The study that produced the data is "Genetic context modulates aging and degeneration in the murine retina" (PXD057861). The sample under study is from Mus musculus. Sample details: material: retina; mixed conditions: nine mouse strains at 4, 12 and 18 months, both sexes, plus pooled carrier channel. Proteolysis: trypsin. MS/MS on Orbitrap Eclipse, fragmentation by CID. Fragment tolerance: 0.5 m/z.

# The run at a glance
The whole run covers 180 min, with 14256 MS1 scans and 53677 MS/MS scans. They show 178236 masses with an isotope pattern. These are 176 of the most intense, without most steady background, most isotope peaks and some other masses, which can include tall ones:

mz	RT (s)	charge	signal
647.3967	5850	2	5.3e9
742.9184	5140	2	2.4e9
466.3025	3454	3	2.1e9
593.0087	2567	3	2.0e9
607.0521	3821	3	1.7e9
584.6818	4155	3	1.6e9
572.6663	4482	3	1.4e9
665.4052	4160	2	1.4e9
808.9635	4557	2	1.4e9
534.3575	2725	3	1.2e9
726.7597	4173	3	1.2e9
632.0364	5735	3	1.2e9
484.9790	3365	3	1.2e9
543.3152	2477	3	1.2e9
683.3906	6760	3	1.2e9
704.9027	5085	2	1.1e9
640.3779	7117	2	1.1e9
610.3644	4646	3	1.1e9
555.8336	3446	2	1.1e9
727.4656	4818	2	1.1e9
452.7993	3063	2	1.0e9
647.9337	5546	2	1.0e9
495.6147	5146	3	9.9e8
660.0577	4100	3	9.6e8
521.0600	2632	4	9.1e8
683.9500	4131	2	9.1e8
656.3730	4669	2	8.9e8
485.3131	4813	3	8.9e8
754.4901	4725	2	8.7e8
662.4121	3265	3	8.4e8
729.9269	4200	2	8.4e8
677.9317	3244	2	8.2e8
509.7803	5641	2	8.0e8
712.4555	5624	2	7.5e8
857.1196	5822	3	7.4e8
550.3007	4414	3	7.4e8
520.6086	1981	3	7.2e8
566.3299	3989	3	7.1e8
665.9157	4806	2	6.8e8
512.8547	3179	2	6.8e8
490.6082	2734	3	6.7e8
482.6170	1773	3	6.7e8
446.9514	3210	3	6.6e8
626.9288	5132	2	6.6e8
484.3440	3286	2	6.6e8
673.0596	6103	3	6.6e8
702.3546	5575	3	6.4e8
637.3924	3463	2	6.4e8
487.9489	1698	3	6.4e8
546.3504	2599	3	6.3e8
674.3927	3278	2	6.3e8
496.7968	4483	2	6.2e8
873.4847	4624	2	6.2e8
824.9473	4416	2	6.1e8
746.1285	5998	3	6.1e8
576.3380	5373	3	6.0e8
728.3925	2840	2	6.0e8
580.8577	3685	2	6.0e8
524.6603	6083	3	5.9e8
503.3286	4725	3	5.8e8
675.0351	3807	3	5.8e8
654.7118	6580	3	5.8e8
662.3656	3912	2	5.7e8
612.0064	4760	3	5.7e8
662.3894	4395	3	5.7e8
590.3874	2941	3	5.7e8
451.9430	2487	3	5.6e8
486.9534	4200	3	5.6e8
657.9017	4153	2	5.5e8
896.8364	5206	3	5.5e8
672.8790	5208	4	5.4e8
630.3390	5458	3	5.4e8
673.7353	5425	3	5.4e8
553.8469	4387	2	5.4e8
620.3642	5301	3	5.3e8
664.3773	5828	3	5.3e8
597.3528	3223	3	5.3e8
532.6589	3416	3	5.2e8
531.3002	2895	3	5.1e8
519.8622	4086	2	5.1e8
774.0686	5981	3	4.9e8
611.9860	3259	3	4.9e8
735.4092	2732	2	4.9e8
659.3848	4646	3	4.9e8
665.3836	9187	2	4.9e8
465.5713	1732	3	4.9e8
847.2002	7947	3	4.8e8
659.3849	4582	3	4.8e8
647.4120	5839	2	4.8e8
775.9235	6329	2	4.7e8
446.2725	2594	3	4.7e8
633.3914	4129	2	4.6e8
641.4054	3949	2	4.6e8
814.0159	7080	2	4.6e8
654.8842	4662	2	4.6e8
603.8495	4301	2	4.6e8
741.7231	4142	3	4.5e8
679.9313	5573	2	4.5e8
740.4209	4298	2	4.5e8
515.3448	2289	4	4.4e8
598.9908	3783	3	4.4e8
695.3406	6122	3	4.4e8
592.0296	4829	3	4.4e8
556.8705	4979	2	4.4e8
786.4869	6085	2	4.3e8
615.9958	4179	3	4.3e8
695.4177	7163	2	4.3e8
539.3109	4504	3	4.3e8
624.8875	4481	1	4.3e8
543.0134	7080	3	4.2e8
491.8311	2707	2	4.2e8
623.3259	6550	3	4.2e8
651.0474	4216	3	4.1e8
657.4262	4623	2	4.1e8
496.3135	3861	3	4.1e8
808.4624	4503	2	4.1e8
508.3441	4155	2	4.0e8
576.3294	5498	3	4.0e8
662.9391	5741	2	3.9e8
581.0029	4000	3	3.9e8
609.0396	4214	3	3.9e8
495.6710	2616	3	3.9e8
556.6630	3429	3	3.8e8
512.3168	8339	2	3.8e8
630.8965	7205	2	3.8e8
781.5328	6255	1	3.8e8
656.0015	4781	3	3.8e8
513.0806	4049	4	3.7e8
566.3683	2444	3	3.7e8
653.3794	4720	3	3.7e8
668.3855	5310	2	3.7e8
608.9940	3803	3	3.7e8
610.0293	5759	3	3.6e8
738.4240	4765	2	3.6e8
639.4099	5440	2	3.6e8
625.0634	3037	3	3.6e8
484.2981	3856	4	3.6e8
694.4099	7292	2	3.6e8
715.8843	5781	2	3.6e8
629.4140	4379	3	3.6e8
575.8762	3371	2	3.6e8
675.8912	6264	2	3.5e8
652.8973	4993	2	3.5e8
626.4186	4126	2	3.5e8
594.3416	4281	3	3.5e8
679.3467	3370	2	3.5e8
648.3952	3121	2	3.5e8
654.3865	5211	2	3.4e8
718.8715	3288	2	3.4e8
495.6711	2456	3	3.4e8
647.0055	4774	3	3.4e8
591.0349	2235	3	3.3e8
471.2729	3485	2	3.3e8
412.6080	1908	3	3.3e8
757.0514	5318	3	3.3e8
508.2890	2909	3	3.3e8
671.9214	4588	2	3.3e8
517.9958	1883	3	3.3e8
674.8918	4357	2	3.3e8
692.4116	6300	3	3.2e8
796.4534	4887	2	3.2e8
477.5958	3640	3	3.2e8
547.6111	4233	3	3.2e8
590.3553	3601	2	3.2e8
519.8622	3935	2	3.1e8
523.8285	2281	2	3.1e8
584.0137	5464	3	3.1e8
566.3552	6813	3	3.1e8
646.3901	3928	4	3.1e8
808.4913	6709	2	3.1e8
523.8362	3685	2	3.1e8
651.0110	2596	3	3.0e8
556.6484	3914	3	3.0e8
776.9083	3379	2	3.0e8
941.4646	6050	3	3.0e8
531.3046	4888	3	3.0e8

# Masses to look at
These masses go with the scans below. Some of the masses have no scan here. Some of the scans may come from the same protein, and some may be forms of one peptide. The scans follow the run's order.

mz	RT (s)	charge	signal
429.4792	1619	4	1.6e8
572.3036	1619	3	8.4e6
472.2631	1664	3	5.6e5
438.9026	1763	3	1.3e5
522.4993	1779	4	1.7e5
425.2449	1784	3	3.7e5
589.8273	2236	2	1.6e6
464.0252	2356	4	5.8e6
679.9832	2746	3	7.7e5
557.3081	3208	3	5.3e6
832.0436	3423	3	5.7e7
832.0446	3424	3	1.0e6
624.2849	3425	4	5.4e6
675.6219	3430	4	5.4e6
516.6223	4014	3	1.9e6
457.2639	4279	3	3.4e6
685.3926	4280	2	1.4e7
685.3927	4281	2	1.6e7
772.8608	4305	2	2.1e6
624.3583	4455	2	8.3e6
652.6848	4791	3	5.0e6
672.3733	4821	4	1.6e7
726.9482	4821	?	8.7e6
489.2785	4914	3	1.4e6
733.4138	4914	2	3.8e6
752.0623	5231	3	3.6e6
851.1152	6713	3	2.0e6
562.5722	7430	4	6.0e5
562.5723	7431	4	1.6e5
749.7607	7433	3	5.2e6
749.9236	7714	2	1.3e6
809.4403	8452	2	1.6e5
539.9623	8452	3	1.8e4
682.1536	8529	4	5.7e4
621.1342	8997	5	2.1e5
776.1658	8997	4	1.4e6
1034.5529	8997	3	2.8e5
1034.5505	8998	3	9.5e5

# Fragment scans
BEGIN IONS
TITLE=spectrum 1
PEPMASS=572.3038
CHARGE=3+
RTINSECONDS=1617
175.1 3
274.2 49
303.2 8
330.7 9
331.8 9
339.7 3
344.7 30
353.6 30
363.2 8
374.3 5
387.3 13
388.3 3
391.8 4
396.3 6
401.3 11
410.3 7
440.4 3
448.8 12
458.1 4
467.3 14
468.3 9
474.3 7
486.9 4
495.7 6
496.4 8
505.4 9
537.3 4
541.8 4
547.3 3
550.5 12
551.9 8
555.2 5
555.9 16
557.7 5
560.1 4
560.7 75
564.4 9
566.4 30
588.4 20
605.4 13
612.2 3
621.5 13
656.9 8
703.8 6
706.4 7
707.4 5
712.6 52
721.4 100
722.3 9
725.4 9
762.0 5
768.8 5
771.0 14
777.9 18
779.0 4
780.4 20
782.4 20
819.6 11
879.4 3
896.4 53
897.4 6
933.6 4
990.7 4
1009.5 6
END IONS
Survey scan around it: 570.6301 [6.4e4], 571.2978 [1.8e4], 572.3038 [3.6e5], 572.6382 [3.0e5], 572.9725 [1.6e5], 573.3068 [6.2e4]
Top candidate: [+304.2071]-YHTINGHNAEVR
Posterior probability: 0.99
Ions assigned: y1 (175.1), y2 (274.2), b2(2+) (303.2), b3(2+) (353.6), y6(2+) (363.2), y7(2+) (391.8), b4(2+) (410.3), y8(2+) (448.8), b5(2+) (467.3), y4 (474.3), y9(2+) (505.4), y10(2+) (555.9), b7(2+) (564.4), parent-H2O(3+) (566.4), y5 (588.4), b2 (605.4), b8(2+) (621.5), b9(2+) (656.9), b3 (706.4), b10-H2O(2+) (712.6), b10(2+) (721.4), y6 (725.4), b11(2+) (771.0), y7 (782.4), b4 (819.6), y8-NH3 (879.4), y8 (896.4), y8 13C (897.4), b5 (933.6), b6 (990.7), y9 (1009.5)

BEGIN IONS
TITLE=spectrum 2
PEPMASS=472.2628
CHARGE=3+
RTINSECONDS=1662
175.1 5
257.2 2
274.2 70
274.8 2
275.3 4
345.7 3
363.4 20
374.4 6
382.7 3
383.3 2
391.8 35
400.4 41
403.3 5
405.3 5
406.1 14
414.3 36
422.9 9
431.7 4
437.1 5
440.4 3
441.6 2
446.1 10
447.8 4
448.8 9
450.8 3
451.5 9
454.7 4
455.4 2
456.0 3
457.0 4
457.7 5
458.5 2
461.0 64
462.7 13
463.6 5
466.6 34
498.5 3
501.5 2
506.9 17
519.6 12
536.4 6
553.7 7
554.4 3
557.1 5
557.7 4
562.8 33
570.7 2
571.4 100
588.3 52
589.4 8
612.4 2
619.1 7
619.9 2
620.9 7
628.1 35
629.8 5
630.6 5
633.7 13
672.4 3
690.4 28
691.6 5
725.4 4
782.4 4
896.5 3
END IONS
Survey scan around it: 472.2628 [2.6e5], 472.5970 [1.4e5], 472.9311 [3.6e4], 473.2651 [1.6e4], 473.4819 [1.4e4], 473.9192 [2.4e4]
Against scan 1, the neutral mass is about 300.12 Da lighter. Shared peaks include that scan's y2, y5, y6, y6(2+), y7, y7(2+), y8 and y8(2+). Moved by the same mass, divided by the ion's charge: scan 1's b3 to 406.1 (b1 here), b4 to 519.6 (b2 here), b6 to 690.4 (b4 here), b7(2+) to 414.3 (b5(2+) here), b9(2+) to 506.9 (b7(2+) here).
Top candidate: [+304.2071]-TINGHNAEVR
Posterior probability: 0.99
Ions assigned: y1 (175.1), y2 (274.2), y6(2+) (363.4), y7(2+) (391.8), y3 (403.3), b1 (406.1), b5(2+) (414.3), y8(2+) (448.8), b6-NH3(2+) or b6-H2O(2+) (462.7), parent-H2O(3+) (466.6), b7(2+) (506.9), b2 (519.6), b8(2+) (571.4), y5 (588.3), y5 13C (589.4), b9(2+) (620.9), b4-H2O (672.4), b4 (690.4), b4 13C (691.6), y6 (725.4), y7 (782.4), y8 (896.5)

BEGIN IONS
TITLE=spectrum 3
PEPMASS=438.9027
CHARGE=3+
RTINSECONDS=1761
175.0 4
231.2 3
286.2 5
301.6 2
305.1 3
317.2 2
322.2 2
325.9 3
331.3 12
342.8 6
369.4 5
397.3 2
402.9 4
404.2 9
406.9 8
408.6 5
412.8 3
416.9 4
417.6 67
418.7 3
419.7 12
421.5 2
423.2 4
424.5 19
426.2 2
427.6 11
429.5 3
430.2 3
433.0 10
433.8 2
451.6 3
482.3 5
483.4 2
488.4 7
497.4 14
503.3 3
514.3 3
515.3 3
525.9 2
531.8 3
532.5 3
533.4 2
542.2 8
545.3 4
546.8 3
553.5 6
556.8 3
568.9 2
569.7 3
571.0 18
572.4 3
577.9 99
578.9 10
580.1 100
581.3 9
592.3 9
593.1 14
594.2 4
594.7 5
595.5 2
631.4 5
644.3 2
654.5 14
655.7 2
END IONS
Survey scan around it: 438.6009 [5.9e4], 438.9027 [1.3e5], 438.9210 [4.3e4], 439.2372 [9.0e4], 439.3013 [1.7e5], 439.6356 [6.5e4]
Top candidate: [+304.2071]-RAETAC[+57.0215]FR
Posterior probability: 0.99
Ions assigned: y2 (322.2), b3(2+) (331.3), b5(2+) (417.6), y3 (482.3), b6(2+) (497.4), b2 (532.5), y4 (553.5), b7(2+) (571.0), y5 (654.5), y5 13C (655.7)

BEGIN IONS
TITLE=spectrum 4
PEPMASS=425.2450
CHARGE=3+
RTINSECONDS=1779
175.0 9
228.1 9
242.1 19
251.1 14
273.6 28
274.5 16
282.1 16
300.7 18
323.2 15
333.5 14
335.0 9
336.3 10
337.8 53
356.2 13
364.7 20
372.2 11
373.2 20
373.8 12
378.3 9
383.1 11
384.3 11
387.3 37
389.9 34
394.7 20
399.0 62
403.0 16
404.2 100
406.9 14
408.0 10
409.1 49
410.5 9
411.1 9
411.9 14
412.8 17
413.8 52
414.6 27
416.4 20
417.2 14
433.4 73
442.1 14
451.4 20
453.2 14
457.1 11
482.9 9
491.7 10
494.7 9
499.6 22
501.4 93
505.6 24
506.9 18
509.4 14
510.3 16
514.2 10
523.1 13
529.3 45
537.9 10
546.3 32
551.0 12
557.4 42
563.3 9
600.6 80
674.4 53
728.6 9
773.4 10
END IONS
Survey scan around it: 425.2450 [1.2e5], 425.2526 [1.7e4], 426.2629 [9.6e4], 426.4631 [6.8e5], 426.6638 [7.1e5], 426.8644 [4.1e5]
Top candidate: [+304.2071]-GALQVGDGPR
Posterior probability: 0.98
Ions assigned: b5(2+) (387.3), b2 (433.4), y9(2+) (457.1), y5 (501.4), b3 (546.3), y6 (600.6), b4 (674.4), y7 (728.6)

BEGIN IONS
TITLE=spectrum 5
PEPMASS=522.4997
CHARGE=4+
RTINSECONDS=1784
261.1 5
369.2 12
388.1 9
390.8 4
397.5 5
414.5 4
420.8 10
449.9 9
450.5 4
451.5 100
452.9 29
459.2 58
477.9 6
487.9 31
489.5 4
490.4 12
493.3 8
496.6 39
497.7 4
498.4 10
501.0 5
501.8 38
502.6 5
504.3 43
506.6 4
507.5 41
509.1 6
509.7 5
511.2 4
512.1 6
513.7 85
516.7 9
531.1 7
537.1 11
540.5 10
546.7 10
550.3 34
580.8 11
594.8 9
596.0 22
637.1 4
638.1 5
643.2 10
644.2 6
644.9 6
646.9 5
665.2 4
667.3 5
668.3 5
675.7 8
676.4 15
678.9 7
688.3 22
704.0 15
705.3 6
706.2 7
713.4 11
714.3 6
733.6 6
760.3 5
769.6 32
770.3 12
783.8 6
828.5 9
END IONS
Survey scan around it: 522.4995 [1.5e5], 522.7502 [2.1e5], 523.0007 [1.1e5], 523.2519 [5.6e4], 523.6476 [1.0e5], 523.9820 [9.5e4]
Top candidate: [+304.2071]-DEEYGYEC[+57.0215]LDGK[+304.2071] selected as M+1
Posterior probability: 0.85
Ions assigned: y1 (451.5), y6(2+) (513.7), y7(2+) (594.8), b7(2+) (596.0), b8(2+) (675.7), y10(2+) (769.6)

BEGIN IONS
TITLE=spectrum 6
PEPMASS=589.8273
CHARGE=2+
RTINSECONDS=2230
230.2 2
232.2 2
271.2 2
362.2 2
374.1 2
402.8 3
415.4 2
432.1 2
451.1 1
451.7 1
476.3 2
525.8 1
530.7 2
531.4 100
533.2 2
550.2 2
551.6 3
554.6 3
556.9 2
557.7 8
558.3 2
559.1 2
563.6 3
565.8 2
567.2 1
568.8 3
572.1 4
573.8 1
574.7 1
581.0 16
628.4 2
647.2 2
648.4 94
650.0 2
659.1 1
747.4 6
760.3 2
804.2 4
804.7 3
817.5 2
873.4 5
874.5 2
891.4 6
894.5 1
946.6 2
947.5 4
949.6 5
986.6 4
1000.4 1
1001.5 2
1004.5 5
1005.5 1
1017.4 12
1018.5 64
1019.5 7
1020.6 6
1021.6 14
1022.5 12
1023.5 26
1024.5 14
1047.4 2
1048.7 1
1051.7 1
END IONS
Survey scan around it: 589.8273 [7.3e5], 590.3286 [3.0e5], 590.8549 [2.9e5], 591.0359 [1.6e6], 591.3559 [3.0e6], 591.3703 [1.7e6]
Top candidate: [+304.2071]-GGGGDVGSLR
Posterior probability: 0.99
Ions assigned: b1 (362.2), y5 (531.4), parent-H2O(2+) (581.0), b5 (648.4), b6 (747.4), y9 (817.5), b8-H2O (873.4), b8-H2O 13C (874.5), b8 (891.4), b9-H2O (986.6), b9 (1004.5), b9 13C (1005.5)

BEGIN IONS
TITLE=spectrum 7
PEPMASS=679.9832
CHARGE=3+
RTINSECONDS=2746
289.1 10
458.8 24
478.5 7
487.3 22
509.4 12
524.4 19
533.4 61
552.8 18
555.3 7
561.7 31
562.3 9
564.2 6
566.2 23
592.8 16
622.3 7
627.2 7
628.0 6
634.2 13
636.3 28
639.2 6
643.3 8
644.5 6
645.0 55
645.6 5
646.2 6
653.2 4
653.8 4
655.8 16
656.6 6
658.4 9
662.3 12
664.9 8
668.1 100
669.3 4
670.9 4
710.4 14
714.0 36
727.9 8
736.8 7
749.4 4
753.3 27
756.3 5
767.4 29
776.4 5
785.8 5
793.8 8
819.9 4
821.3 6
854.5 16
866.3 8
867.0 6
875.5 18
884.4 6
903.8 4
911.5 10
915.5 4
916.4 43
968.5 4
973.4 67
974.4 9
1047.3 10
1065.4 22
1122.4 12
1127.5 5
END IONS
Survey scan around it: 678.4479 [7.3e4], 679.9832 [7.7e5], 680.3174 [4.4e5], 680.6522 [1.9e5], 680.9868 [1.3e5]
Top candidate: [+304.2071]-YGGGNYGPGGSGGSGGYGGR
Posterior probability: 0.99
Ions assigned: y3 (289.1), b6(2+) (458.8), b7(2+) (487.3), y13-H2O(2+) (524.4), y13(2+) (533.4), y14-H2O(2+) (552.8), y14(2+) (561.7), y6 (566.2), b10(2+) (592.8), y15-H2O(2+) (634.2), b11(2+) or y7-NH3 (636.3), b4 (639.2), y15(2+) (643.3), y7 (653.2), b12-H2O(2+) (655.8), b12(2+) (664.9), y8 (710.4), b14-H2O(2+) (727.9), b14(2+) (736.8), y9-H2O (749.4), b5 (753.3), y9 (767.4), y19(2+) (785.8), b16(2+) (793.8), y10 (854.5), b17-H2O(2+) (866.3), b17(2+) (875.5), b18(2+) (903.8), y11 (911.5), b6 (916.4), y12 (968.5), b7 (973.4), b7 13C (974.4), y13 (1065.4), y14 (1122.4), b9 (1127.5)

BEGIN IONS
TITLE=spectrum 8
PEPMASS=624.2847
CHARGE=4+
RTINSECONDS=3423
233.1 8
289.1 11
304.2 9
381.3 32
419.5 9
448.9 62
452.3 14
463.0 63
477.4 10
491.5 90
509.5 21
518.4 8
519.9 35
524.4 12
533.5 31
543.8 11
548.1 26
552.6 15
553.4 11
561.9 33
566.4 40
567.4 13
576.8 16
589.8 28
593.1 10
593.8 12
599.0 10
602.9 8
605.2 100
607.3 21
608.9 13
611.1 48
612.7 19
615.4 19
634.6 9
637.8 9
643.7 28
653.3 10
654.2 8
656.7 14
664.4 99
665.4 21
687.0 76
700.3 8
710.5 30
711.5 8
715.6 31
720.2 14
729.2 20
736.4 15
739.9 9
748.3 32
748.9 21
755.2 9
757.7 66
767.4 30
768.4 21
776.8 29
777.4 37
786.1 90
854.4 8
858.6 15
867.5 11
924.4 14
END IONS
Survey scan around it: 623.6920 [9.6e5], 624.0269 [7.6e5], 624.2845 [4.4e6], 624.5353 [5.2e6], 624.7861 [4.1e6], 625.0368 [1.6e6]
Against scan 7, the neutral mass is about 456.18 Da heavier. The peaks in common include scan 7's y6, y7, y8, y9, y10, y13(2+), y14(2+) and y19(2+). Moved by the same mass, divided by the ion's charge: scan 7's b7(2+) to 715.6 (b12(2+) here).
Top candidate: [+304.2071]-NMGGPYGGGNYGPGGSGGSGGYGGR
Posterior probability: 0.99
Ions assigned: y3 (289.1), y4 (452.3), y13(2+) (533.5), y14(2+) (561.9), y6 (566.4), y6 13C (567.4), y7 (653.3), b4 (664.4), b4 13C (665.4), y16(2+) (700.3), y8 (710.5), y8 13C (711.5), b12(2+) (715.6), y17(2+) (729.2), y18(2+) (757.7), y9 (767.4), y19(2+) (786.1), y10 (854.4), y20(2+) (867.5), b6 (924.4)

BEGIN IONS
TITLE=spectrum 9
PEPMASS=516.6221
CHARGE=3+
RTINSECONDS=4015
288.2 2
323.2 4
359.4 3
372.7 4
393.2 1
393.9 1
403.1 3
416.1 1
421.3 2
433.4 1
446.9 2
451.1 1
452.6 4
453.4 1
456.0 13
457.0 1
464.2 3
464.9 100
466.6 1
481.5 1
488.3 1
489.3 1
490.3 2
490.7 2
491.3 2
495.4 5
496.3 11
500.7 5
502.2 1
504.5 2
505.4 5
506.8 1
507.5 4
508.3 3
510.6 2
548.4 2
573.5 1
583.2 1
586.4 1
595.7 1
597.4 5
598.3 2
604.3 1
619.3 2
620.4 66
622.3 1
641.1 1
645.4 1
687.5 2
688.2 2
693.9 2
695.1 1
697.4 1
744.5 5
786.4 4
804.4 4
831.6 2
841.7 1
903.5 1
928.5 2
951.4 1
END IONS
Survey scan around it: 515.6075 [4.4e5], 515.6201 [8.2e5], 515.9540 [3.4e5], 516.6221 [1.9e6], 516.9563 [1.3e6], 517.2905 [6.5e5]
Top candidate: [+304.2071]-SLDPSFTHALR
Posterior probability: 0.99
Ions assigned: y6(2+) (372.7), b5(2+) (403.1), y8-H2O(2+) (456.0), y8(2+) (464.9), y4 (496.3), b2 (505.4), y5 (597.4), y5 13C (598.3), b3 (620.4), y6 (744.5), b5-H2O (786.4), b5 (804.4), y8 (928.5)

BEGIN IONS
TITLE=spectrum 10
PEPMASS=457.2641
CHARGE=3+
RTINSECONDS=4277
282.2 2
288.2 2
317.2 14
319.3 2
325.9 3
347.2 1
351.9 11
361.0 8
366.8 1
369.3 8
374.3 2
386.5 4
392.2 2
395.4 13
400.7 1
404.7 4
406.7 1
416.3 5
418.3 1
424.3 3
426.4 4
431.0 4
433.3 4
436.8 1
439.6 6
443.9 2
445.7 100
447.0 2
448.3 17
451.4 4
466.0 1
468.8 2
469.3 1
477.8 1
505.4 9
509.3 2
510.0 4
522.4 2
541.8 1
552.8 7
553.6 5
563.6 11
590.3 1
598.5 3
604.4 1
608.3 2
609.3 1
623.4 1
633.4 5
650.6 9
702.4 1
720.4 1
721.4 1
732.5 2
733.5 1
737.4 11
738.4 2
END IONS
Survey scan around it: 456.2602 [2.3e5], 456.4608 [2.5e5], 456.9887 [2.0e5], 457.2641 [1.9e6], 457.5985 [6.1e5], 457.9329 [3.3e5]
Top candidate: [+304.2071]-SLQSSFQLR
Posterior probability: 0.99
Ions assigned: y5(2+) (325.9), b4-H2O(2+) (351.9), y6(2+) (369.3), b1 (392.2), b5-H2O(2+) (395.4), y3 (416.3), y7(2+) (433.3), b2 (505.4), y4 (563.6), b8(2+) (598.5), y5 (650.6), y6 (737.4), y6 13C (738.4)

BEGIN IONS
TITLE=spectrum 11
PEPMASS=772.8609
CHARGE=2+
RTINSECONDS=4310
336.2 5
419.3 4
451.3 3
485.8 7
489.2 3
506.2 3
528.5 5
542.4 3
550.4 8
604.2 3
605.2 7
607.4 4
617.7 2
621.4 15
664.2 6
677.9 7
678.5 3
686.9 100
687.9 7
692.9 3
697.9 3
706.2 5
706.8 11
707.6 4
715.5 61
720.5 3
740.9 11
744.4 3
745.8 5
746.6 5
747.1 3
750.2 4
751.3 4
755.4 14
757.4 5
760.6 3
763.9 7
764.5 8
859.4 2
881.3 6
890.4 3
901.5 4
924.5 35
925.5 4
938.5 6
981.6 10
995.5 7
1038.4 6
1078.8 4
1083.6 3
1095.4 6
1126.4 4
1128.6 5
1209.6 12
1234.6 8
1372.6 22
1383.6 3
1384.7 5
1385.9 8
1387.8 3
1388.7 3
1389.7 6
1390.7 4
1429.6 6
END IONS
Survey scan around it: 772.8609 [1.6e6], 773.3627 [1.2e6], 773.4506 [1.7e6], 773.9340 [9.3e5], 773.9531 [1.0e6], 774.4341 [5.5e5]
Top candidate: [+304.2071]-NMGGPYGGGNYGP
Posterior probability: 0.99
Ions assigned: y3 (336.2), b1 (419.3), b2 (550.4), y7-NH3 (604.2), b3 (607.4), y7 (621.4), b5-NH3 (744.4), y9 (881.3), b6 (924.5), b6 13C (925.5), y10 (938.5), b7 (981.6), y11 (995.5), b8 (1038.4), b9 (1095.4), y12 (1126.4), b10 (1209.6), b11 (1372.6), b12 (1429.6)

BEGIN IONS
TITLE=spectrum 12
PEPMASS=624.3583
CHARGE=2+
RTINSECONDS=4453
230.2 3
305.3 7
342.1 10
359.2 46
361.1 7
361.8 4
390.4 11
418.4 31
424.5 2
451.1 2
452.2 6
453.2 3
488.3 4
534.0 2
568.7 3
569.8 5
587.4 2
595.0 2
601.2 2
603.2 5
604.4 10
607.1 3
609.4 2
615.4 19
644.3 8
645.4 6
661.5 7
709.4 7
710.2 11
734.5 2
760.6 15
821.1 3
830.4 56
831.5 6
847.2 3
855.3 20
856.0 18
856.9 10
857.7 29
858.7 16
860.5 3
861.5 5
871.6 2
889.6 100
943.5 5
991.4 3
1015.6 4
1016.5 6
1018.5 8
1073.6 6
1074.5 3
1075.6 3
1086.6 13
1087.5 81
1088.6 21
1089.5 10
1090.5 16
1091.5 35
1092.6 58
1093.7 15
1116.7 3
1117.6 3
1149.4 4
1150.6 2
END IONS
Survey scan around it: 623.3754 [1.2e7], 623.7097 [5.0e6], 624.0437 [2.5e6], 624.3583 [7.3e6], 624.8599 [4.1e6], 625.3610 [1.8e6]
Top candidate: [+304.2071]-IWGVEPSR
Posterior probability: 0.99
Ions assigned: y3-NH3 (342.1), y3 (359.2), a1 (390.4), b1 (418.4), y4 (488.3), b2 (604.4), parent-H2O(2+) (615.4), y6 (644.3), b3 (661.5), b4 (760.6), y7 (830.4), y7 13C (831.5), a5 (861.5), b5-H2O (871.6), b5 (889.6), b7 (1073.6), b7 13C (1074.5)

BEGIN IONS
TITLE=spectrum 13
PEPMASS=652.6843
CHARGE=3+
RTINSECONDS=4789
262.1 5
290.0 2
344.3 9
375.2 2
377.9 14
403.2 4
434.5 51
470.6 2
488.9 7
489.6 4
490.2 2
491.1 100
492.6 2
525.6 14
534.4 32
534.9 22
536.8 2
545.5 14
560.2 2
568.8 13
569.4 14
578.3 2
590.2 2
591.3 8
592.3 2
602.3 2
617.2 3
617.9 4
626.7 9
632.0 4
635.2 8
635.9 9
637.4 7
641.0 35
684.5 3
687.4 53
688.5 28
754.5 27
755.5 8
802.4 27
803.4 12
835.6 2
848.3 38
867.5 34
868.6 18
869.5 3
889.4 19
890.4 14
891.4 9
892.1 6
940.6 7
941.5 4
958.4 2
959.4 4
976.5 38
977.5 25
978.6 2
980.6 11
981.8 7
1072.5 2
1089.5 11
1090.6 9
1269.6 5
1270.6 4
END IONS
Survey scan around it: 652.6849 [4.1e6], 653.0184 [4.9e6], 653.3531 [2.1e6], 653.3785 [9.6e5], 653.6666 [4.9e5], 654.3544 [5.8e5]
Top candidate: [+304.2071]-TANYLISSDPTNLSR
Posterior probability: 0.99
Ions assigned: y2 (262.1), y6(2+) (344.3), y3 (375.2), b4(2+) (377.9), b5(2+) (434.5), y9(2+) (488.9), b6(2+) (491.1), b7-H2O(2+) (525.6), b7(2+) (534.4), y10(2+) (545.5), b8-H2O(2+) (568.8), b3 (591.3), b3 13C (592.3), y11(2+) (602.3), b9(2+) (635.2), y6 (687.4), y6 13C (688.5), b4 (754.5), b4 13C (755.5), y7 (802.4), y7 13C (803.4), b13(2+) (848.3), b5 (867.5), b5 13C (868.6), y8 (889.4), y8 13C (890.4), y9-H2O (958.4), y9-NH3 (959.4), y9 (976.5), y9 13C (977.5), b6 (980.6), b6 13C (981.8), y10-NH3 (1072.5), y10 (1089.5), y10 13C (1090.6), b9 (1269.6), b9 13C (1270.6)

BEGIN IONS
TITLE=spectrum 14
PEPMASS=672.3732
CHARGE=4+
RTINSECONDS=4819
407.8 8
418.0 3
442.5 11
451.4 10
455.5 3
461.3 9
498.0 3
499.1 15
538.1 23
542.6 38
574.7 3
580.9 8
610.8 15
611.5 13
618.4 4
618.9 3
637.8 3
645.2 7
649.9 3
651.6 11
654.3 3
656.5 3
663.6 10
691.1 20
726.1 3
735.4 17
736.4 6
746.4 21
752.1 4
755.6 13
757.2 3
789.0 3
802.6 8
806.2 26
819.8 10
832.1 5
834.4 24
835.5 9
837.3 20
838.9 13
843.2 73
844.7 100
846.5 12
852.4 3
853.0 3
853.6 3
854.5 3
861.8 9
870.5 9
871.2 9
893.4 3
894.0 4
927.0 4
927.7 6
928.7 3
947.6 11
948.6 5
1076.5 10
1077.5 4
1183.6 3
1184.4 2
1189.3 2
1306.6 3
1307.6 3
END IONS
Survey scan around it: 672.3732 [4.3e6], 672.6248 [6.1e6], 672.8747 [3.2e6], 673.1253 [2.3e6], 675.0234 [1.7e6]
Top candidate: [+304.2071]-EWDVLETEC[+57.0215]HSLK[+304.2071]K[+304.2071]
Posterior probability: 0.99
Ions assigned: y2(2+) (442.5), y1 (451.4), y3(2+) (499.1), y4(2+) (542.6), y5(2+) (610.8), y11(3+) (651.6), y6(2+) (691.1), b3 (735.4), b3 13C (736.4), y7(2+) (755.6), b10(2+) (802.6), y8(2+) (806.2), b4 (834.4), b4 13C (835.5), y9(2+) (870.5), b12-H2O(2+) (893.4), y10(2+) (927.0), b5 (947.6), b5 13C (948.6), b6 (1076.5), b6 13C (1077.5), b8 (1306.6), b8 13C (1307.6)

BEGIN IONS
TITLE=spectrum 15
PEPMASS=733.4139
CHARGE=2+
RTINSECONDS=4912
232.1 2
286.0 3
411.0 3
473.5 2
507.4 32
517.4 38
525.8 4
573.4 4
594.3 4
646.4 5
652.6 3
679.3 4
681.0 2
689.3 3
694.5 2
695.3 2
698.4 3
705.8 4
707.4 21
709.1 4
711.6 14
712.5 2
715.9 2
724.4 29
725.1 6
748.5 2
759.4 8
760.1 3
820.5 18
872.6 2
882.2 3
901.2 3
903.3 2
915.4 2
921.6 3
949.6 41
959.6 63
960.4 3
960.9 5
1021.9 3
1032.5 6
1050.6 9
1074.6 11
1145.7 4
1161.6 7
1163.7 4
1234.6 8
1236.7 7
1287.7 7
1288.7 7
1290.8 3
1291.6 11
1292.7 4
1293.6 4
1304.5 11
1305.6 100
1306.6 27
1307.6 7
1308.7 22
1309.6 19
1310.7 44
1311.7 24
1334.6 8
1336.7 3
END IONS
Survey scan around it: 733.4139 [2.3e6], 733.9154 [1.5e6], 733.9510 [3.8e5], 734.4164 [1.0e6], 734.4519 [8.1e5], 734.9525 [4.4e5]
Top candidate: [+304.2071]-SDSILETLQR
Posterior probability: 0.99
Ions assigned: b2 (507.4), y4 (517.4), b3 (594.3), y5 (646.4), b4-H2O (689.3), b4 (707.4), parent-H2O(2+) (724.4), y6 (759.4), b5 (820.5), y7 (872.6), a6 (921.6), b6 (949.6), y8 (959.6), b7 (1050.6), y9 (1074.6), b8-H2O (1145.7), b8 (1163.7), b9 (1291.6), b9 13C (1292.7)

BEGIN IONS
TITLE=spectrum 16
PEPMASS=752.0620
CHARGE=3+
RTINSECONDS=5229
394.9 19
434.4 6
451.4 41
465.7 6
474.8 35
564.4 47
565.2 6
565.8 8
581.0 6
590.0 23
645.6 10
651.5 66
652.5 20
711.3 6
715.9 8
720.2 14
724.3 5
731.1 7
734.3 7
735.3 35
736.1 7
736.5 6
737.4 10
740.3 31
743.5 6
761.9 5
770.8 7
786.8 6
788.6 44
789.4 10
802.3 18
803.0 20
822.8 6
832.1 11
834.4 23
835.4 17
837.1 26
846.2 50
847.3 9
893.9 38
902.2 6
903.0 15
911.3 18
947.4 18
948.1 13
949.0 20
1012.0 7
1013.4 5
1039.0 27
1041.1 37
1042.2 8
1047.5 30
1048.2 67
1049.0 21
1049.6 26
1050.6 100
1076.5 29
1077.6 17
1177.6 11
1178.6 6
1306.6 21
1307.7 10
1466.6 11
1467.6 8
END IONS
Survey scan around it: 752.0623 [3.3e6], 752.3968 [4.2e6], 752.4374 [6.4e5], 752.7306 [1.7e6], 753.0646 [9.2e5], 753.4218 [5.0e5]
Against scan 14, this peptide measures about 432.30 Da lighter. The peaks in common include scan 14's b3, b4, b5, b6, b8, b10(2+) and y1. Shifted by that mass, divided by the ion's charge: that scan's y5(2+) to 394.9 (y4(2+) here), y8(2+) to 590.0 (y7(2+) here).
Top candidate: [+304.2071]-EWDVLETEC[+57.0215]HSLK[+304.2071]
Posterior probability: 0.99
Ions assigned: y4(2+) (394.9), y1 (451.4), y2 (564.4), y7(2+) (590.0), y3 (651.5), y3 13C (652.5), b9(2+) (734.3), b3 (735.3), y4 (788.6), b10(2+) (802.3), b4 (834.4), b11-H2O(2+) (837.1), b11(2+) (846.2), y12(2+) (911.3), b5 (947.4), b6 (1076.5), b7 (1177.6), b8 (1306.6), b9 (1466.6), b9 13C (1467.6)

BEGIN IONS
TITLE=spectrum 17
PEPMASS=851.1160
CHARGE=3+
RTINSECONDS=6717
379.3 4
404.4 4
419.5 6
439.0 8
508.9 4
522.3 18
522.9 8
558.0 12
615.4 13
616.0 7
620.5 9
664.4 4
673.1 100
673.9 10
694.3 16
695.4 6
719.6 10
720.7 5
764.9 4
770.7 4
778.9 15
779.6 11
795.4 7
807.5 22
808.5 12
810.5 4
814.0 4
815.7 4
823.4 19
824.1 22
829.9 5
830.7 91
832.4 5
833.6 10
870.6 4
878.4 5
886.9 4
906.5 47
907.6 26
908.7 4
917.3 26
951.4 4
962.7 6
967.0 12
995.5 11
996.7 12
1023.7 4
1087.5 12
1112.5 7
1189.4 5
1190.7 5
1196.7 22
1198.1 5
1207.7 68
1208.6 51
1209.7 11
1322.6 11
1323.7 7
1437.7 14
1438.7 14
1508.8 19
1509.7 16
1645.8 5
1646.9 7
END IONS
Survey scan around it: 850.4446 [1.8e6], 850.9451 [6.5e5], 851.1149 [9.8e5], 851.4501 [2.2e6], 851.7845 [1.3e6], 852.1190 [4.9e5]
Top candidate: [+304.2071]-NFQIVHADDPDYIVLQFGR
Posterior probability: 0.99
Ions assigned: y3 (379.3), b6(2+) (522.3), b7(2+) (558.0), b8(2+) (615.4), b9(2+) (673.1), b3 (694.3), b3 13C (695.4), y12(2+) or y6 (719.6), b11(2+) (778.9), b4 (807.5), b4 13C (808.5), y14(2+) (823.4), y7 (832.4), b5 (906.5), b5 13C (907.6), b13(2+) (917.3), y8 (995.5), b16(2+) (1087.5), y10-NH3 (1190.7), y10 (1207.7), y10 13C (1208.6), y11 (1322.6), y11 13C (1323.7), y12 (1437.7), y12 13C (1438.7), y13 (1508.8), y13 13C (1509.7), y14 (1645.8), y14 13C (1646.9)

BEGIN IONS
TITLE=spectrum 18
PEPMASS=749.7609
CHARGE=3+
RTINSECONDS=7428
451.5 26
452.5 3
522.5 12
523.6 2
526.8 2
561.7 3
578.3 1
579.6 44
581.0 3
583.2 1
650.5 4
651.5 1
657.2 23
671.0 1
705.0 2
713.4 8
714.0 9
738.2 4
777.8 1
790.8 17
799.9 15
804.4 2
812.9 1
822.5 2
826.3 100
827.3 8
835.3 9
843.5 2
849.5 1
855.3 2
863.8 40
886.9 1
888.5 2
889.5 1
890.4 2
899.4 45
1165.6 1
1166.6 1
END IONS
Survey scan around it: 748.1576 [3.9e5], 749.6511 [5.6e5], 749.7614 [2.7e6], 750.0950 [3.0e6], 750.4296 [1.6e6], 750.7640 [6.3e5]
Top candidate: [+304.2071]-INQEVYNFLATAGAK[+304.2071]
Posterior probability: 0.99
Ions assigned: y1 (451.5), y1 13C (452.5), y2 (522.5), y2 13C (523.6), y3-H2O (561.7), y3 (579.6), y4 (650.5), y4 13C (651.5), b8(2+) (657.2), b9(2+) (713.4), b11-H2O(2+) (790.8), b11(2+) (799.9), b12-H2O(2+) (826.3), b12(2+) (835.3), b13(2+) (863.8), b5 (888.5), b5 13C (889.5), b14(2+) (899.4)

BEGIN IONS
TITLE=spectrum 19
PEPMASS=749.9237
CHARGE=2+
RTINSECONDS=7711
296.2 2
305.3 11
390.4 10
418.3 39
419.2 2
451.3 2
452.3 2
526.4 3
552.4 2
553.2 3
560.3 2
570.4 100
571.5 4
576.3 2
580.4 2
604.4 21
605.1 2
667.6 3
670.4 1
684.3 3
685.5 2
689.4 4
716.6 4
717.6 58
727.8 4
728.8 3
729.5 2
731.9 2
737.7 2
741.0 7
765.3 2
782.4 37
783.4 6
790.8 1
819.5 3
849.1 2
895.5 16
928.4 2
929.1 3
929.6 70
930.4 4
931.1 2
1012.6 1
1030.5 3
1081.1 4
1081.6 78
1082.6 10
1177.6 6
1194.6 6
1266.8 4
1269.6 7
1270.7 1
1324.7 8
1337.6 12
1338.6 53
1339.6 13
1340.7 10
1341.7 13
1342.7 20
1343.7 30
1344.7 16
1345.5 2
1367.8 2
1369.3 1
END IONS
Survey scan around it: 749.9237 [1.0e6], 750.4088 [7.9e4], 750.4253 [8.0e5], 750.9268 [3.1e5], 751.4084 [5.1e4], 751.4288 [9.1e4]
Top candidate: [+304.2071]-IWIPDTFFR
Posterior probability: 0.85
Other possibilities: [+304.2071]-LWIPDTFFR [0.15]
These differ only by I and L, which have the same mass.
Ions assigned (top candidate): y2-NH3 (305.3), a1 (390.4), b1 (418.3), b1 13C (419.2), y3-H2O (451.3), y4-NH3 (553.2), y4 (570.4), y4 13C (571.5), b2 (604.4), a3 (689.4), b3 (717.6), parent-H2O(2+) (741.0), y6 (782.4), y6 13C (783.4), y7 (895.5), b5 (929.6), b5 13C (930.4), b6-H2O (1012.6), b6 (1030.5), y8 (1081.6), y8 13C (1082.6), b7 (1177.6), b8 (1324.7)

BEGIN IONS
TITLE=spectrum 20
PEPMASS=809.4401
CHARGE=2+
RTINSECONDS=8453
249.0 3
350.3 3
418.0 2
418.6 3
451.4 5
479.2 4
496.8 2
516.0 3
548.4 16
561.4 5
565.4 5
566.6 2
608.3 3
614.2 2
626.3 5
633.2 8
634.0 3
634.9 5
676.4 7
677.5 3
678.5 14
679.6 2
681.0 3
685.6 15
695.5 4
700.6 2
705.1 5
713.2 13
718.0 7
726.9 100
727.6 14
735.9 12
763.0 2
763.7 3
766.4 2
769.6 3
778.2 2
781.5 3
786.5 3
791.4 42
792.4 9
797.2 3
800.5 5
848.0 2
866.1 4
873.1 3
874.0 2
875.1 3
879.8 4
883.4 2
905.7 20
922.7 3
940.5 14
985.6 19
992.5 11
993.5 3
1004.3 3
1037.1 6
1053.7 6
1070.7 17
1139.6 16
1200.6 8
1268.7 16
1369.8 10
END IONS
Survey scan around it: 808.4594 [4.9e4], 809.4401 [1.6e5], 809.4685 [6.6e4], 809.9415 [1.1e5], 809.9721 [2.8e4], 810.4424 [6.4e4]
Top candidate: [+304.2071]-LFIGGLSFETTE
Posterior probability: 0.99
Ions assigned: y2 (249.0), y3 (350.3), y4 (479.2), b2-NH3 (548.4), b2 (565.4), b2 13C (566.6), y5-H2O (608.3), y5 (626.3), b3 (678.5), b3 13C (679.6), y6 (713.2), parent-H2O(2+) (800.5), y8 (883.4), b6 (905.7), y9 (940.5), b7 (992.5), b7 13C (993.5), b8 (1139.6), y11 (1200.6), b9 (1268.7), b10 (1369.8)

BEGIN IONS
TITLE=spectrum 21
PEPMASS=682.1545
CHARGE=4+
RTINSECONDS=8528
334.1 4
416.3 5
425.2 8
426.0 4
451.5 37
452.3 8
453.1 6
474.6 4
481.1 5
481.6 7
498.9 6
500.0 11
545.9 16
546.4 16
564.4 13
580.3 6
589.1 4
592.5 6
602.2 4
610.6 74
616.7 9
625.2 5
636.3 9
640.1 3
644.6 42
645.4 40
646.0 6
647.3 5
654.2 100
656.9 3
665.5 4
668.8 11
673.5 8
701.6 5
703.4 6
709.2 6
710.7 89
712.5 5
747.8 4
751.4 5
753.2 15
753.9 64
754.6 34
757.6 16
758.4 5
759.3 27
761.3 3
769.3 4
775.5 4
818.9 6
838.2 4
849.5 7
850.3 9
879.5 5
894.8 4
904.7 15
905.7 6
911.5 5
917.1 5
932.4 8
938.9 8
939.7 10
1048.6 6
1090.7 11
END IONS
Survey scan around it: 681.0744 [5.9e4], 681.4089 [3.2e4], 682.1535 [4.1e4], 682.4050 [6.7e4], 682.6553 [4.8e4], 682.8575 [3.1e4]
Top candidate: [+304.2071]-ILLLFGESELSPTATPSTLK[+304.2071]
Posterior probability: 0.99
Ions assigned: y5(2+) (425.2), y1 (451.5), b7(2+) (545.9), y2-H2O (546.4), y2 (564.4), y9(2+) (610.6), b3 (644.6), y10(2+) (654.2), y3 (665.5), y11(2+) or b10(2+) (710.7), b11(2+) (753.9), b4 (757.6), b4 13C (758.4), y5 (849.5), b5 (904.7), b5 13C (905.7), y15(2+) (911.5), b15(2+) (938.9), b7 (1090.7)

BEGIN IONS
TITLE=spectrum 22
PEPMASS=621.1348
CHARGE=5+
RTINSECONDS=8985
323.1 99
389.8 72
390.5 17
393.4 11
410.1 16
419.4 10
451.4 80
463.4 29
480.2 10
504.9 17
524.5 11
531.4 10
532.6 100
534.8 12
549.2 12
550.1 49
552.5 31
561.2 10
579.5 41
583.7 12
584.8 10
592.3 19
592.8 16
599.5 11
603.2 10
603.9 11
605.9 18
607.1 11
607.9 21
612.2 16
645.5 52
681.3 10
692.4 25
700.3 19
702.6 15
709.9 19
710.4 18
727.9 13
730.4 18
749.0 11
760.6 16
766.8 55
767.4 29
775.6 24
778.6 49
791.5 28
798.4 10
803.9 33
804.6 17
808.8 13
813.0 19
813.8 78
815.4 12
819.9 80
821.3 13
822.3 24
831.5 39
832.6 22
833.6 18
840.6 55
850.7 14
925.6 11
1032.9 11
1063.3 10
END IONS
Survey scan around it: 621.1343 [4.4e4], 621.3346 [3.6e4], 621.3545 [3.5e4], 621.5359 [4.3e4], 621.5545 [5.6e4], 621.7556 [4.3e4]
Top candidate: [+304.2071]-NIIPFDQMTIDDLNEIFPETK[+304.2071]
Posterior probability: 0.99
Ions assigned: b1 (419.4), y1 (451.4), y5(2+) (463.4), y2 (552.5), b3 (645.5), y4 (778.6), y11(2+) (813.0), y5 (925.6), b15(2+) (1032.9)

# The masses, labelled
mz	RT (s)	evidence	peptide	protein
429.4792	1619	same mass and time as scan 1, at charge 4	[+304.2071]-YHTINGHNAEVR	Hnrnpa2b1
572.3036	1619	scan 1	[+304.2071]-YHTINGHNAEVR	Hnrnpa2b1
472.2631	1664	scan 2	[+304.2071]-TINGHNAEVR	Hnrnpa2b1
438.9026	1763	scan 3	[+304.2071]-RAETAC[+57.0215]FR	Cdc42bpa (or a close relative)
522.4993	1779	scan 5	[+304.2071]-DEEYGYEC[+57.0215]LDGK[+304.2071] selected as M+1	Gabrg2
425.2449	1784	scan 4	[+304.2071]-GALQVGDGPR	Agrn
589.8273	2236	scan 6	[+304.2071]-GGGGDVGSLR	Tulp1
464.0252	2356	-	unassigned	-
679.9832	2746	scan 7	[+304.2071]-YGGGNYGPGGSGGSGGYGGR	Hnrnpa2b1
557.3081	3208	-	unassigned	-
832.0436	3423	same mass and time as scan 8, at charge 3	[+304.2071]-NMGGPYGGGNYGPGGSGGSGGYGGR	Hnrnpa2b1
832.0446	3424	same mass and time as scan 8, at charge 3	[+304.2071]-NMGGPYGGGNYGPGGSGGSGGYGGR	Hnrnpa2b1
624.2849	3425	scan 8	[+304.2071]-NMGGPYGGGNYGPGGSGGSGGYGGR	Hnrnpa2b1
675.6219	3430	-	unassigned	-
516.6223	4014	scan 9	[+304.2071]-SLDPSFTHALR	Khdrbs3
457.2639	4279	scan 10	[+304.2071]-SLQSSFQLR	Slmap
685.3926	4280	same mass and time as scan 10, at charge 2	[+304.2071]-SLQSSFQLR	Slmap
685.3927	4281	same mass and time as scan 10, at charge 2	[+304.2071]-SLQSSFQLR	Slmap
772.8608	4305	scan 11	[+304.2071]-NMGGPYGGGNYGP	Hnrnpa2b1
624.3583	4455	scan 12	[+304.2071]-IWGVEPSR	Pygm
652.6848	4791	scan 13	[+304.2071]-TANYLISSDPTNLSR	Tulp1
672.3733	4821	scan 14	[+304.2071]-EWDVLETEC[+57.0215]HSLK[+304.2071]K[+304.2071]	Slmap
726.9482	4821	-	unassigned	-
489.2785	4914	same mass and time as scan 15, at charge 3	[+304.2071]-SDSILETLQR	Ndufv2
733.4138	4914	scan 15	[+304.2071]-SDSILETLQR	Ndufv2
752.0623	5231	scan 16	[+304.2071]-EWDVLETEC[+57.0215]HSLK[+304.2071]	Slmap
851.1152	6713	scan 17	[+304.2071]-NFQIVHADDPDYIVLQFGR	Tulp1
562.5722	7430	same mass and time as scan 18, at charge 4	[+304.2071]-INQEVYNFLATAGAK[+304.2071]	Aco2
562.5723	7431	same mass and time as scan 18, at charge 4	[+304.2071]-INQEVYNFLATAGAK[+304.2071]	Aco2
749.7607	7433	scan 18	[+304.2071]-INQEVYNFLATAGAK[+304.2071]	Aco2
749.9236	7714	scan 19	[+304.2071]-IWIPDTFFR	Gabrg2 (or a close relative)
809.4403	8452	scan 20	[+304.2071]-LFIGGLSFETTE	Hnrnpa2b1
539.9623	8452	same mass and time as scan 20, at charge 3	[+304.2071]-LFIGGLSFETTE	Hnrnpa2b1
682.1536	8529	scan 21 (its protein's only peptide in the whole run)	[+304.2071]-ILLLFGESELSPTATPSTLK[+304.2071]	Nfatc2ip (rests on one peptide)
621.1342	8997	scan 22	[+304.2071]-NIIPFDQMTIDDLNEIFPETK[+304.2071]	Atp5pd
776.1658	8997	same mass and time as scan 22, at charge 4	[+304.2071]-NIIPFDQMTIDDLNEIFPETK[+304.2071]	Atp5pd
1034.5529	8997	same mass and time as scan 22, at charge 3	[+304.2071]-NIIPFDQMTIDDLNEIFPETK[+304.2071]	Atp5pd
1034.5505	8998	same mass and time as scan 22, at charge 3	[+304.2071]-NIIPFDQMTIDDLNEIFPETK[+304.2071]	Atp5pd

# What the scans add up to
- Scans 1, 2, 7, 8, 11 and 20: 6 peptides of Heterogeneous nuclear ribonucleoproteins A2/B1 (Hnrnpa2b1, O88569). These scans cover residues 23-34, 174-185 and 326-350 of its 353 residues.
- Scans 5 and 19: 2 peptides of Gamma-aminobutyric acid receptor subunit gamma-2 (Gabrg2, P22723). These scans cover residues 144-152 and 408-419 of its 474 residues. 1 of the peptides could also come from a close relative.
- Scans 6, 13 and 17: 3 peptides of Tubby-related protein 1 (Tulp1, Q9Z273). These scans cover residues 348-362, 392-401 and 491-509 of its 543 residues.
- Scans 10, 14 and 16: 3 peptides of Sarcolemmal membrane-associated protein (Slmap, Q3URD3). These scans cover residues 649-657 and 682-695 of its 845 residues.